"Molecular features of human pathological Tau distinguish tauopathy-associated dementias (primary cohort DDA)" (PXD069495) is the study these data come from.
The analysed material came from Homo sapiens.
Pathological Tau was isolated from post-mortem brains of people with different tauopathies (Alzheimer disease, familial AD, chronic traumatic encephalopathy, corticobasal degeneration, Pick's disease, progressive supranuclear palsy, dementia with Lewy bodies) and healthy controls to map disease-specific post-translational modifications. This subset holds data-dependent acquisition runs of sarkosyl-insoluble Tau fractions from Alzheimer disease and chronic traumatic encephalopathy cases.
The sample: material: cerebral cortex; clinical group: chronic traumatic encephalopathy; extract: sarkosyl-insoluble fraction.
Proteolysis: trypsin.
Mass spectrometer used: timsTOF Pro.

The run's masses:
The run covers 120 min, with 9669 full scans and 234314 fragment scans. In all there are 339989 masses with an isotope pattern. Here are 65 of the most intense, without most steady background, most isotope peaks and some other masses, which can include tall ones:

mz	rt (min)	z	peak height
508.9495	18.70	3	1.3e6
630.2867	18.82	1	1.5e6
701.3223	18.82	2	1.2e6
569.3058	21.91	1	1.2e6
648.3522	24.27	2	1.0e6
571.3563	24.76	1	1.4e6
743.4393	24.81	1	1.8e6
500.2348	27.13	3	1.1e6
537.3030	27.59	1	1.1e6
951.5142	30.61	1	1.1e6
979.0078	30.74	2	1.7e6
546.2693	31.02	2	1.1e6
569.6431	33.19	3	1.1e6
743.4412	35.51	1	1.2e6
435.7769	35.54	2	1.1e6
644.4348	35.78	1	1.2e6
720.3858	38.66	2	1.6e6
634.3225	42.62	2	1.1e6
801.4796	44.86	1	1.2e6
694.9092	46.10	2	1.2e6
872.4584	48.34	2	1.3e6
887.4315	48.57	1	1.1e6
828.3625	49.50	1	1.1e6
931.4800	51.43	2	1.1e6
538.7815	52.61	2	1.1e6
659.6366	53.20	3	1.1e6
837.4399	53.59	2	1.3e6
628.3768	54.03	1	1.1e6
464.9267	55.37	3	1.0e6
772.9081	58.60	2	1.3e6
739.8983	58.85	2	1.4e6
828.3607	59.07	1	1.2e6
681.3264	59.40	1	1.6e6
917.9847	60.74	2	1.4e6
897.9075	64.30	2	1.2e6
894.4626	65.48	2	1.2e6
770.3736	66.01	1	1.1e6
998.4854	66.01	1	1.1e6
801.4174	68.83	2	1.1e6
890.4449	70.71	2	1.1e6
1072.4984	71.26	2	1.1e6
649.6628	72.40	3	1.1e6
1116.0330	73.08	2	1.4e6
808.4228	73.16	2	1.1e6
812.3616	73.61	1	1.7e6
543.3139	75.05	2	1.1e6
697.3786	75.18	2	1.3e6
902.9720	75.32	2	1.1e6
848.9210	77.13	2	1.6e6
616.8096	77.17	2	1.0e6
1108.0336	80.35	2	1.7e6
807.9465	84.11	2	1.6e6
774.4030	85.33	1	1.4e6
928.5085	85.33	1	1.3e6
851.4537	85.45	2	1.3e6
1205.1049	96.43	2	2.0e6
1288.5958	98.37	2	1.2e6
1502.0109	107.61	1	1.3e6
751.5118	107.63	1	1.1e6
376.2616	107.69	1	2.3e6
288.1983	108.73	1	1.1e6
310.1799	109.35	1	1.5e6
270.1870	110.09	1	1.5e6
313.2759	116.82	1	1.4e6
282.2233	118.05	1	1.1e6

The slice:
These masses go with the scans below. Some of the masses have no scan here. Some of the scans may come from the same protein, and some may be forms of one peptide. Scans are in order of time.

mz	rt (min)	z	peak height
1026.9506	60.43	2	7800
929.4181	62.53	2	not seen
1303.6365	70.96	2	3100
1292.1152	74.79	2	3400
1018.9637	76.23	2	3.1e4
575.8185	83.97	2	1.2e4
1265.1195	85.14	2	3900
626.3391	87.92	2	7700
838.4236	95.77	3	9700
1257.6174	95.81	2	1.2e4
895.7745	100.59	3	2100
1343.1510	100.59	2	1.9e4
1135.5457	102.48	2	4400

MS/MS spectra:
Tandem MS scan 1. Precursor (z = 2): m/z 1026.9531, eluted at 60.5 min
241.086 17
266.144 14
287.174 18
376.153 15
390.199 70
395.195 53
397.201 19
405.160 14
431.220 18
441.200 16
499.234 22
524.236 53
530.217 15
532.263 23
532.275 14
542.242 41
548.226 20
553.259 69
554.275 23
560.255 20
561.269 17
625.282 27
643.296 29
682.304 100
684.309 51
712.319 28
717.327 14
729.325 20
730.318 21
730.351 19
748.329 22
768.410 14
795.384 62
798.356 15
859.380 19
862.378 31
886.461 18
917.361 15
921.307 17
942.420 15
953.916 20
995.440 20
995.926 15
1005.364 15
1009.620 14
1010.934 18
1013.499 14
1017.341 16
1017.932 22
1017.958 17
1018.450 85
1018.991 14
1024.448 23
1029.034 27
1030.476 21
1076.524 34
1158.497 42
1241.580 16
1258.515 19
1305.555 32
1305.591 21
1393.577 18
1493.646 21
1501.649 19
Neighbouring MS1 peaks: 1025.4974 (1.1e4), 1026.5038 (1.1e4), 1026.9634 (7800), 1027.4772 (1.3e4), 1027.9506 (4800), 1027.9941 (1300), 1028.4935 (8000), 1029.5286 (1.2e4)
Annotation: 390.199 -> y3 +ENK | 553.259 -> y4 +Y | 682.304 -> y5 +E | 795.384 -> y6 +I | 942.420 -> y7 +M(ox) | 1158.497 -> y9 +ES | 1305.555 -> y10 +F | 1493.646 -> y12 +TS | 862.378 -> y14++ +TE | 431.220 -> b4 | 560.255 -> b5 +E | 748.329 -> b7 +TS | 1024.448 -> b9 +FE | 1258.515 -> b11 +SM(ox) | 953.916 -> y16-NH3++ | 542.242 -> b5-H2O | 643.296 -> b6-H2O | 730.318 -> b7-H2O | 532.263 -> a5 | 1017.958 -> precursor-H2O++ | 1018.450 -> precursor-NH3++
Top hit: ESLTETSFESM(ox)IEYENK - high, 99%
Source protein: Reticulon-4 (RTN4, Q9NQC3)

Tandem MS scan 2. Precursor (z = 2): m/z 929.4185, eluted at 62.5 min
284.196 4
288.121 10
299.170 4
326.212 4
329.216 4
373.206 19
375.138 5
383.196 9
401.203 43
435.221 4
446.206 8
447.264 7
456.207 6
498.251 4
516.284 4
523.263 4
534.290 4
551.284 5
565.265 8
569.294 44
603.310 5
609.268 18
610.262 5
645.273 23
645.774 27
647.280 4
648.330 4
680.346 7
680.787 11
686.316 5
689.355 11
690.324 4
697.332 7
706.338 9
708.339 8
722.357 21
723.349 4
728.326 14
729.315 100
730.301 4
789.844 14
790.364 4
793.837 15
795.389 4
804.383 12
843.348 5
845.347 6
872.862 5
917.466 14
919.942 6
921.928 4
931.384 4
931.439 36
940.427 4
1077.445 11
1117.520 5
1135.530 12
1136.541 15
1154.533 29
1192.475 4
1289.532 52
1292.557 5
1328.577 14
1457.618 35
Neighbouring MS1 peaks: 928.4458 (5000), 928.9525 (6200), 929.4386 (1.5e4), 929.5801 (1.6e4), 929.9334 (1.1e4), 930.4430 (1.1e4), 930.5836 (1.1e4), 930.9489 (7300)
Annotation: 565.265 -> y5 | 728.326 -> y6 +Y | 843.348 -> y7 +D | 1077.445 -> y9 +FS | 1192.475 -> y10 +D | 1289.532 -> y11 +P | 645.273 -> y11++ | 680.787 -> y12++ +A | 1457.618 -> y13 +P | 729.315 -> y13++ | 793.837 -> y14++ +E | 872.862 -> y16++ +SA | 401.203 -> b4 | 498.251 -> b5 +P | 569.294 -> b6 +A | 383.196 -> b4-H2O | 551.284 -> b6-H2O | 648.330 -> b7-H2O | 373.206 -> a4 | 288.121 -> internal SAE | 645.774 -> y11++ isotope
Top hit: LSAEPAPDFSDYSEMAK - high, 99%
Source protein: Reticulon-4 (RTN4, Q9NQC3)

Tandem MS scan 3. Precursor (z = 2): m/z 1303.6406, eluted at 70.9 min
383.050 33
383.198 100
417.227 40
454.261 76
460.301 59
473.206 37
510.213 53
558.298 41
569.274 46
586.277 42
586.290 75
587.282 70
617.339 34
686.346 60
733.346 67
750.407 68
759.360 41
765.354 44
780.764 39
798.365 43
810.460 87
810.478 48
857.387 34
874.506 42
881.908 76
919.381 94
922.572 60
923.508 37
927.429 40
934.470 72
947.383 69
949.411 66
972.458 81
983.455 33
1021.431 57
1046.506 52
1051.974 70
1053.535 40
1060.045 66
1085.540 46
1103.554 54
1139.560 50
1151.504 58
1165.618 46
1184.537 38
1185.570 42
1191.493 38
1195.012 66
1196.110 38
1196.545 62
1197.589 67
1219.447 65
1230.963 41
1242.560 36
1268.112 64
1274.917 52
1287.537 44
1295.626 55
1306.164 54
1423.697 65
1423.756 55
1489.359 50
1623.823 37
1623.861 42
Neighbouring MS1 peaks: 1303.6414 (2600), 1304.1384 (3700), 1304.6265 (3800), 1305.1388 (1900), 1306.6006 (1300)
Annotation: 460.301 -> y4 | 1423.697 -> y12 | 1623.823 -> y14 +SL | 1046.506 -> y20++ | 1103.554 -> y21++ +N | 586.277 -> b6 | 798.365 -> b8 +PD | 983.455 -> b11 +GAG | 558.298 -> y5-NH3 | 383.198 -> b4-H2O
Top hit: SEIANAPDGAGSLPC(pam)TELPHDLSLK - fairly high, 90%
Source protein: Reticulon-4 (RTN4, Q9NQC3)

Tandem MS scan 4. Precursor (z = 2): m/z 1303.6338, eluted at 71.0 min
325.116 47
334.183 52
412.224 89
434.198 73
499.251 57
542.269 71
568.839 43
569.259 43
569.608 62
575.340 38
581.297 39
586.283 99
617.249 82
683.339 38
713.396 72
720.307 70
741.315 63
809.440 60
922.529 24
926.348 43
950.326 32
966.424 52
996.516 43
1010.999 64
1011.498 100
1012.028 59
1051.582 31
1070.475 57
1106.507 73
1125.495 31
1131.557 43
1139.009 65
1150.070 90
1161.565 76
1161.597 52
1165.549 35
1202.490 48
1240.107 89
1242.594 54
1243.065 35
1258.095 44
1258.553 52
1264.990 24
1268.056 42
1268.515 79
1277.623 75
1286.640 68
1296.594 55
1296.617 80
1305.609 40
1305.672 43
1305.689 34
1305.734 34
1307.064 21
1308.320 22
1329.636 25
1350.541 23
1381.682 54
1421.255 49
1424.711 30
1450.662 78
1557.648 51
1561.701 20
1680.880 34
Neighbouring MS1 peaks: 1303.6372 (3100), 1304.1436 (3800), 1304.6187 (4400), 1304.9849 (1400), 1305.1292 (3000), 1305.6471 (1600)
Annotation: 575.340 -> y5 | 809.440 -> y7 +PH | 922.529 -> y8 +L | 1051.582 -> y9 +E | 1680.880 -> y15 | 1010.999 -> y19++ | 586.283 -> b6 | 683.339 -> b7 +P | 1070.475 -> b12 | 569.259 -> b6-NH3 | 966.424 -> b11-NH3 | 1165.549 -> b13-H2O | 1011.498 -> y19++ isotope
Top hit: SEIANAPDGAGSLPC(pam)TELPHDLSLK - fairly high, 90%
Source protein: Reticulon-4 (RTN4, Q9NQC3)

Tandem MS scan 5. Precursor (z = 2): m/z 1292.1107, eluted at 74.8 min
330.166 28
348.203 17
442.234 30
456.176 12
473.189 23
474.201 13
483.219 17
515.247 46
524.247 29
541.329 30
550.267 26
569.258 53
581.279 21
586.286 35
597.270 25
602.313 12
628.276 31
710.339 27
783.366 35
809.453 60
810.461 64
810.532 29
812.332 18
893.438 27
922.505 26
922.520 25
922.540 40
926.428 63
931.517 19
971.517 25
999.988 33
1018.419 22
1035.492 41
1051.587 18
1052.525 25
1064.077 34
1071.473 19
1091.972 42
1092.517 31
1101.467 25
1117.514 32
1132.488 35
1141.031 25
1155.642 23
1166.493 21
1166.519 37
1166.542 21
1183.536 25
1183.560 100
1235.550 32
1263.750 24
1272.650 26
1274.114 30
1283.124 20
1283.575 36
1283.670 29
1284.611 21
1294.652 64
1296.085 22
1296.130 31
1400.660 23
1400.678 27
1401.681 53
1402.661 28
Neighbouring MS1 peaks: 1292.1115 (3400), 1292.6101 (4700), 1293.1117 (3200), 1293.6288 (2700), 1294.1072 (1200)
Annotation: 809.453 -> y7 | 922.540 -> y8 +L | 1051.587 -> y9 +E | 1400.678 -> y12 +PC(triox)T | 893.438 -> y17++ | 330.166 -> b3 +SEI | 515.247 -> b5 +AN | 586.286 -> b6 +A | 926.428 -> b10 | 1183.560 -> b13 +GSL | 569.258 -> b6-NH3 | 1166.542 -> b13-NH3 | 1283.124 -> precursor-H2O++ | 348.203 -> internal LPH | 550.267 -> internal PHDLS
Top hit: SEIANAPDGAGSLPC(triox)TELPHDLSLK - low, 40% / none of these - low, 60%
Source protein: Reticulon-4 (RTN4, Q9NQC3), if the peptide is right

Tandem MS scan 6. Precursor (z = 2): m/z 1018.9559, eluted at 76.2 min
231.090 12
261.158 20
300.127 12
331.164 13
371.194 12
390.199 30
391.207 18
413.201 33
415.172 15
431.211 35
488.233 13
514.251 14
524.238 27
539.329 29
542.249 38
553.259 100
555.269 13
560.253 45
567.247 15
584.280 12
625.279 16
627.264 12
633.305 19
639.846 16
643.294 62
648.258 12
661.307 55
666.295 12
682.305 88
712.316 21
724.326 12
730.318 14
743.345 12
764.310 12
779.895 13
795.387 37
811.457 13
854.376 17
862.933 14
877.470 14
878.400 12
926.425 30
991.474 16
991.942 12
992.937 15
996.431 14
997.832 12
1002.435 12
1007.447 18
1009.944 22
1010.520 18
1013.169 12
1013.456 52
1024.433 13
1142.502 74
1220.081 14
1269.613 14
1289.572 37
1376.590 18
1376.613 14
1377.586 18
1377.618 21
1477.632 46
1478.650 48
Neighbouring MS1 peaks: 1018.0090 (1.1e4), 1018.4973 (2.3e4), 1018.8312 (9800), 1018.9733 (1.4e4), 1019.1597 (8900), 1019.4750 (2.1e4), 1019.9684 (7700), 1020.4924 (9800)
Against scan 1, this peptide measures about 15.99 Da lighter. Recurring here: scan 1's b4, b5, b9, y3, y4, y5 and y6. Shifted by that mass, divided by the ion's charge: scan 1's y7 to 926.425, y9 to 1142.502, y10 to 1289.572, y12 to 1477.632, y14++ to 854.376.
Annotation: 261.158 -> y2 +NK | 390.199 -> y3 +E | 553.259 -> y4 +Y | 682.305 -> y5 +E | 795.387 -> y6 +I | 926.425 -> y7 +M | 1013.456 -> y8 +S | 1142.502 -> y9 +E | 1289.572 -> y10 +F | 1376.613 -> y11 +S | 1477.632 -> y12 +T | 854.376 -> y14++ +TE | 431.211 -> b4 | 560.253 -> b5 +E | 661.307 -> b6 +T | 1024.433 -> b9 +SFE | 996.431 -> y8-NH3 | 413.201 -> b4-H2O | 542.249 -> b5-H2O | 643.294 -> b6-H2O | 730.318 -> b7-H2O | 633.305 -> a6 | 1009.944 -> precursor-H2O++ | 1377.618 -> y11 isotope
Top hit: ESLTETSFESMIEYENK - high, 99%
Source protein: Reticulon-4 (RTN4, Q9NQC3)

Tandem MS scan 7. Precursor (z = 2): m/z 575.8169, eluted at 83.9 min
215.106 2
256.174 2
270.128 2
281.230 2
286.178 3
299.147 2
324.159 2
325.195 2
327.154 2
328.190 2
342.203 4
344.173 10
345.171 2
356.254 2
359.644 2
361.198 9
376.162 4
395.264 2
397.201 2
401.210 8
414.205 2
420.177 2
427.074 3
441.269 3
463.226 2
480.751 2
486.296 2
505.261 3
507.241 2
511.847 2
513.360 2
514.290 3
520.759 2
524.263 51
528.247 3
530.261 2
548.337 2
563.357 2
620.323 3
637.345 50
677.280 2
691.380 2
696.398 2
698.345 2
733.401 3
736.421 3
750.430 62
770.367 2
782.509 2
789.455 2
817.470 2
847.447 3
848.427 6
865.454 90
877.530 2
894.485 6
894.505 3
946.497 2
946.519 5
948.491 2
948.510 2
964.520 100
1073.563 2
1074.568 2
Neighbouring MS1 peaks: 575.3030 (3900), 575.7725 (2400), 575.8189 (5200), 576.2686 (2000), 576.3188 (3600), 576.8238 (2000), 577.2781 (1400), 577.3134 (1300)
Annotation: 361.198 -> y2 +WR | 524.263 -> y3 +Y | 637.345 -> y4 +L | 750.430 -> y5 +L | 865.454 -> y6 +D | 964.520 -> y7 +V | 286.178 -> b3 +SVV | 401.210 -> b4 +D | 514.290 -> b5 +L | 344.173 -> y2-NH3 | 507.241 -> y3-NH3 | 620.323 -> y4-NH3 | 733.401 -> y5-NH3 | 847.447 -> y6-H2O | 848.427 -> y6-NH3 | 946.519 -> y7-H2O | 486.296 -> a5 | 328.190 -> internal VDL | 342.203 -> internal DLL | 441.269 -> internal VDLL
Top hit: SVVDLLYWR - high, 99%
Source protein: Reticulon-4 (RTN4, Q9NQC3)

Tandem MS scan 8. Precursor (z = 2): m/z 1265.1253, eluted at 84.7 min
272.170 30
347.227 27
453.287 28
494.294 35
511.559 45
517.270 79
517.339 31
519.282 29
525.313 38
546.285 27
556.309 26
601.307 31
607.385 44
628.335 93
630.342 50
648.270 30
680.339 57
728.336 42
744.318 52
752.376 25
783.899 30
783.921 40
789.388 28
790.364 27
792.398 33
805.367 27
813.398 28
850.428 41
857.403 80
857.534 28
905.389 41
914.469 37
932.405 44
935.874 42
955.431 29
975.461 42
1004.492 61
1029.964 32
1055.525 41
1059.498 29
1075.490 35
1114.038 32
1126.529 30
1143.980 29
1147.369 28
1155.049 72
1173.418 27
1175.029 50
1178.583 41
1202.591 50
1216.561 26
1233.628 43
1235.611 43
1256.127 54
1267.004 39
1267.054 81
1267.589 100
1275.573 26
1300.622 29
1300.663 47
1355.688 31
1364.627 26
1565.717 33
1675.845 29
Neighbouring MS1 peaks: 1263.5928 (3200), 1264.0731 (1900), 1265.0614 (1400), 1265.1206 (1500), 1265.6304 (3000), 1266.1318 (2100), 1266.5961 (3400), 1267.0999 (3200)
Annotation: 347.227 -> y3 +ISK | 494.294 -> y4 +F | 857.403 -> b7
Top hit: IPLQM(ox)EELSTAVYSNDDLFISK - low, 60% / none of these - low, 40%
Source protein: Reticulon-4 (RTN4, Q9NQC3), if the peptide is right

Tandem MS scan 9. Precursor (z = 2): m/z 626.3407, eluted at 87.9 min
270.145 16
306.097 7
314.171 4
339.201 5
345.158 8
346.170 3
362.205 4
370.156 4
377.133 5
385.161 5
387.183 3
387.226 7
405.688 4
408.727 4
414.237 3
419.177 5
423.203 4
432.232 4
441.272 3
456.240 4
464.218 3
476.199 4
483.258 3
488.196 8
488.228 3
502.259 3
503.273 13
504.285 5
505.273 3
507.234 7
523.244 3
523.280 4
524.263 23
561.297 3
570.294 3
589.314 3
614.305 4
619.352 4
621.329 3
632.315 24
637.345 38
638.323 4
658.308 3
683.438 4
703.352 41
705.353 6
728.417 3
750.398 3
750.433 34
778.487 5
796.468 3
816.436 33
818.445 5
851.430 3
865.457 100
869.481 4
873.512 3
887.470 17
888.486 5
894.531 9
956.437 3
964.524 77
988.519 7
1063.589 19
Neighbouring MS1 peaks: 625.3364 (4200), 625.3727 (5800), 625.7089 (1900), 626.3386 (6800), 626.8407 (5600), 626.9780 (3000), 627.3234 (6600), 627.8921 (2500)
Compared with scan 7, the neutral mass is about 101.05 Da heavier. Shared peaks include that scan's y3, y4, y5, y6 and y7. Shifted by that mass: that scan's b3 to 387.226 (b4 here), b4 to 502.259 (b5 here).
Annotation: 524.263 -> y3 +YWR | 637.345 -> y4 +L | 750.433 -> y5 +L | 865.457 -> y6 +D | 964.524 -> y7 +V | 1063.589 -> y8 +V | 387.226 -> b4 | 502.259 -> b5 +D | 728.417 -> b7 +LL | 507.234 -> y3-NH3 | 270.145 -> b3-H2O | 314.171 -> internal VVD | 441.272 -> internal VDLL
Top hit: TSVVDLLYWR - high, 99%
Source protein: Reticulon-4 (RTN4, Q9NQC3)
Apparently also in the isolation window: AVC(pam)MLSNTTAIAEAWAR, 3+, precursor 626.98. Ions: 345.158 -> b3 | 432.232 -> y3 | 476.199 -> b4 | 503.273 -> y4 | 632.315 -> y5 | 703.352 -> y6 | 816.436 -> y7 | 887.470 -> y8 | 988.519 -> y9

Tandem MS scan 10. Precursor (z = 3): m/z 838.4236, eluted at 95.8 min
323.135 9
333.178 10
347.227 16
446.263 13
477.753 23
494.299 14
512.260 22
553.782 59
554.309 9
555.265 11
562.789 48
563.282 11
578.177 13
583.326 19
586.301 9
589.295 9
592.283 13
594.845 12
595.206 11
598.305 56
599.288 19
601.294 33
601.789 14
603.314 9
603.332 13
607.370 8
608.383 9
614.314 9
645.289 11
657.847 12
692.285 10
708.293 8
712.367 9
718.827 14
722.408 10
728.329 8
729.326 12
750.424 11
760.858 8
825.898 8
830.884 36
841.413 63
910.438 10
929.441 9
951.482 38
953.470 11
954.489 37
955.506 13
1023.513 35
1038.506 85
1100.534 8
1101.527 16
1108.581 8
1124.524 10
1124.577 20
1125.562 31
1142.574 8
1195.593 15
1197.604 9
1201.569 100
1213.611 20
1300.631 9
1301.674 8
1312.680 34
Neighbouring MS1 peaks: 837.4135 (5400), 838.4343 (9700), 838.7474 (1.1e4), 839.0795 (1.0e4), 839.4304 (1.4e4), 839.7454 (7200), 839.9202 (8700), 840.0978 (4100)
Annotation: 347.227 -> y3 +ISK | 494.299 -> y4 +F | 722.408 -> y6 +DL | 951.482 -> y8 +ND | 1038.506 -> y9 +S | 1201.569 -> y10 +Y | 601.294 -> y10++ | 1300.631 -> y11 +V | 583.326 -> b5 | 712.367 -> b6 +E | 841.413 -> b7 +E | 954.489 -> b8 +L | 1142.574 -> b10 +ST | 1213.611 -> b11 +A | 1312.680 -> b12 +V | 592.283 -> y10-H2O++ | 1023.513 -> b9-H2O | 1124.577 -> b10-H2O | 1125.562 -> b10-NH3 | 1195.593 -> b11-H2O | 599.288 -> internal PLQME | 728.329 -> internal PLQMEE
Top hit: IPLQMEELSTAVYSNDDLFISK - high, 99%
Source protein: Reticulon-4 (RTN4, Q9NQC3)

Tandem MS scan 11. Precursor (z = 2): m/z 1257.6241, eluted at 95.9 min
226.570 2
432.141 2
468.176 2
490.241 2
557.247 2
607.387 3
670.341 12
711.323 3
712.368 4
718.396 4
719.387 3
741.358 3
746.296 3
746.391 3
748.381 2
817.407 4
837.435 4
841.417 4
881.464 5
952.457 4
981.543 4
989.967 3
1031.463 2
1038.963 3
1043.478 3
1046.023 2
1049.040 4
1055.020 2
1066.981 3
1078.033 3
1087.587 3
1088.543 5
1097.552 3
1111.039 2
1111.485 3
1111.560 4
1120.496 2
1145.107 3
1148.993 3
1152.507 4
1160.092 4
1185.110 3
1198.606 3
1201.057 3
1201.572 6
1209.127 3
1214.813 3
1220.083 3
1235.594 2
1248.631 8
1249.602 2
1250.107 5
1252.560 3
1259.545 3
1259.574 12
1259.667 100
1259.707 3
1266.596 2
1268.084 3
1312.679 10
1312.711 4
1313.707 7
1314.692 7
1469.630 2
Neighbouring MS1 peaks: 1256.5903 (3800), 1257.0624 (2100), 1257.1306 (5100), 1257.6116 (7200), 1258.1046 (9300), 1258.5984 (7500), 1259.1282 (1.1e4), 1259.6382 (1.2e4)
Annotation: 607.387 -> y5 | 837.435 -> y7 +DD | 1201.572 -> y10 +YSN | 712.368 -> b6 | 841.417 -> b7 +E | 1312.679 -> b12
Top hit: IPLQMEELSTAVYSNDDLFISK selected as M+1 - very low, 15% / IPLQMEELSTAVYSN(deam)DDLFISK - very low, 10% / none of these - medium, 75%
Source protein: Reticulon-4 (RTN4, Q9NQC3), if the peptide is right

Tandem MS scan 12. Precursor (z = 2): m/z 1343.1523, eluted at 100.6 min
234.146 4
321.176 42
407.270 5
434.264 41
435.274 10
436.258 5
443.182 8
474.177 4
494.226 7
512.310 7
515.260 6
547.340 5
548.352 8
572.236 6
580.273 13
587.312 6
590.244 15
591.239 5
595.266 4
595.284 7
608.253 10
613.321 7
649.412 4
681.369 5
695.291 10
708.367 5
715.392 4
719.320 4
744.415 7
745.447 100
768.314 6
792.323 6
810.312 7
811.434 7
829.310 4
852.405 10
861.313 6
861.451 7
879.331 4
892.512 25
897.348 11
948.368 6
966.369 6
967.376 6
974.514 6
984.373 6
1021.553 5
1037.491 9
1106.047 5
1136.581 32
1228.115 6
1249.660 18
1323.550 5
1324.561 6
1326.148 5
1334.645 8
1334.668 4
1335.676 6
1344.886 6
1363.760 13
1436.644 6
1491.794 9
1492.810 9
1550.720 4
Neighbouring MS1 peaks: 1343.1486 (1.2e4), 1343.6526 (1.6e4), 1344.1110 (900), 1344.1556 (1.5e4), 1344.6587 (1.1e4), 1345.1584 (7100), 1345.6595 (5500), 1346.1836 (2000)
Annotation: 234.146 -> y2 +SK | 321.176 -> y3 +S | 434.264 -> y4 +I | 547.340 -> y5 +L | 745.447 -> y7 +PT | 892.512 -> y8 +F | 1021.553 -> y9 +E | 1136.581 -> y10 +D | 1249.660 -> y11 +I | 1491.794 -> y13 +EI | 1228.115 -> y22++ | 608.253 -> b5 | 695.291 -> b6 +S | 810.312 -> b7 +D | 897.348 -> b8 +S | 984.373 -> b9 +S | 1323.550 -> b12 +PIE | 1436.644 -> b13 +I | 443.182 -> b4-H2O | 590.244 -> b5-H2O | 879.331 -> b8-H2O | 966.369 -> b9-H2O | 1334.645 -> precursor-NH3++ | 512.310 -> internal PTLIS | 967.376 -> b9-H2O isotope | 1324.561 -> b12 isotope | 1492.810 -> y13 isotope
Top hit: ETETFSDSSPIEIIDEFPTLISSK - high, 99%
Source protein: Reticulon-4 (RTN4, Q9NQC3)

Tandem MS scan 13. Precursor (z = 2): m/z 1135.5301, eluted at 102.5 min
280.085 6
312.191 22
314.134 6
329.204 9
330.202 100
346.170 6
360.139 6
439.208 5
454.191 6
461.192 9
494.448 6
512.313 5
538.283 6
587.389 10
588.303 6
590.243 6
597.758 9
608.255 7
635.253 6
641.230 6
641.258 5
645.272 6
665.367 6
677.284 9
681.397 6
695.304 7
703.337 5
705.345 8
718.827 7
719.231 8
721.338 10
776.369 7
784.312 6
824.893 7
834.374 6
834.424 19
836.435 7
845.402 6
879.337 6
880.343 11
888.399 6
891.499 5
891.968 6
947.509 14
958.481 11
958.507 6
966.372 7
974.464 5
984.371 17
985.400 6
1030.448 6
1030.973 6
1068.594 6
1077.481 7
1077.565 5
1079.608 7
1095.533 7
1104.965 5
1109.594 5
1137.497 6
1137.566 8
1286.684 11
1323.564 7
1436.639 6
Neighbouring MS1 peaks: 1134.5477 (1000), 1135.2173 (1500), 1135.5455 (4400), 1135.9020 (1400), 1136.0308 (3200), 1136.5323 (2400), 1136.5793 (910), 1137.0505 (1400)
Relative to scan 12, this peptide measures about 415.24 Da lighter. Recurring here: scan 12's b5, b9, b12 and b13. Shifted by that mass: scan 12's y7 to 330.202 (y3 here), y10 to 721.338 (y6 here), y11 to 834.424 (y7 here).
Annotation: 330.202 -> y3 +PTL | 721.338 -> y6 +DEF | 834.424 -> y7 +I | 947.509 -> y8 +I | 1286.684 -> y11 +PIE | 360.139 -> b3 +ETE | 461.192 -> b4 +T | 608.255 -> b5 +F | 984.371 -> b9 | 1323.564 -> b12 +PIE | 1436.639 -> b13 +I | 312.191 -> y3-H2O | 588.303 -> y5-H2O | 703.337 -> y6-H2O | 590.243 -> b5-H2O | 677.284 -> b6-H2O | 879.337 -> b8-H2O | 966.372 -> b9-H2O
Top hit: ETETFSDSSPIEIIDEFPTL - fairly high, 90%
Source protein: Reticulon-4 (RTN4, Q9NQC3)

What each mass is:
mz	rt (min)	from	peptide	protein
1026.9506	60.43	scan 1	ESLTETSFESM(ox)IEYENK	RTN4
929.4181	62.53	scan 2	LSAEPAPDFSDYSEMAK	RTN4
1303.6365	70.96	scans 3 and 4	SEIANAPDGAGSLPC(pam)TELPHDLSLK	RTN4
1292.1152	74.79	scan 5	SEIANAPDGAGSLPC(triox)TELPHDLSLK (only a guess)	RTN4, if the peptide is right
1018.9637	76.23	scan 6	ESLTETSFESMIEYENK	RTN4
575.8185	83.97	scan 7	SVVDLLYWR	RTN4
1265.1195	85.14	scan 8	IPLQM(ox)EELSTAVYSNDDLFISK (uncertain)	RTN4, if the peptide is right
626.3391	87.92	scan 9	TSVVDLLYWR	RTN4
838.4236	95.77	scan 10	IPLQMEELSTAVYSNDDLFISK	RTN4
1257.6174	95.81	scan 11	IPLQMEELSTAVYSNDDLFISK selected as M+1 (only a guess)	RTN4, if the peptide is right
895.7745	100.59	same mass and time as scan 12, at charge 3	ETETFSDSSPIEIIDEFPTLISSK	RTN4
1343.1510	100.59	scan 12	ETETFSDSSPIEIIDEFPTLISSK	RTN4
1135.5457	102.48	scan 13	ETETFSDSSPIEIIDEFPTL	RTN4

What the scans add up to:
- Scans 1, 2, 3, 4, 6, 7, 9, 10, 12 and 13: 8 peptides of Reticulon-4 (RTN4, Q9NQC3). These scans cover residues 707-723, 769-785, 828-849, 855-878, 898-922 and 1003-1012 of its 1192 residues. Scans 5, 8 and 11 may belong here too.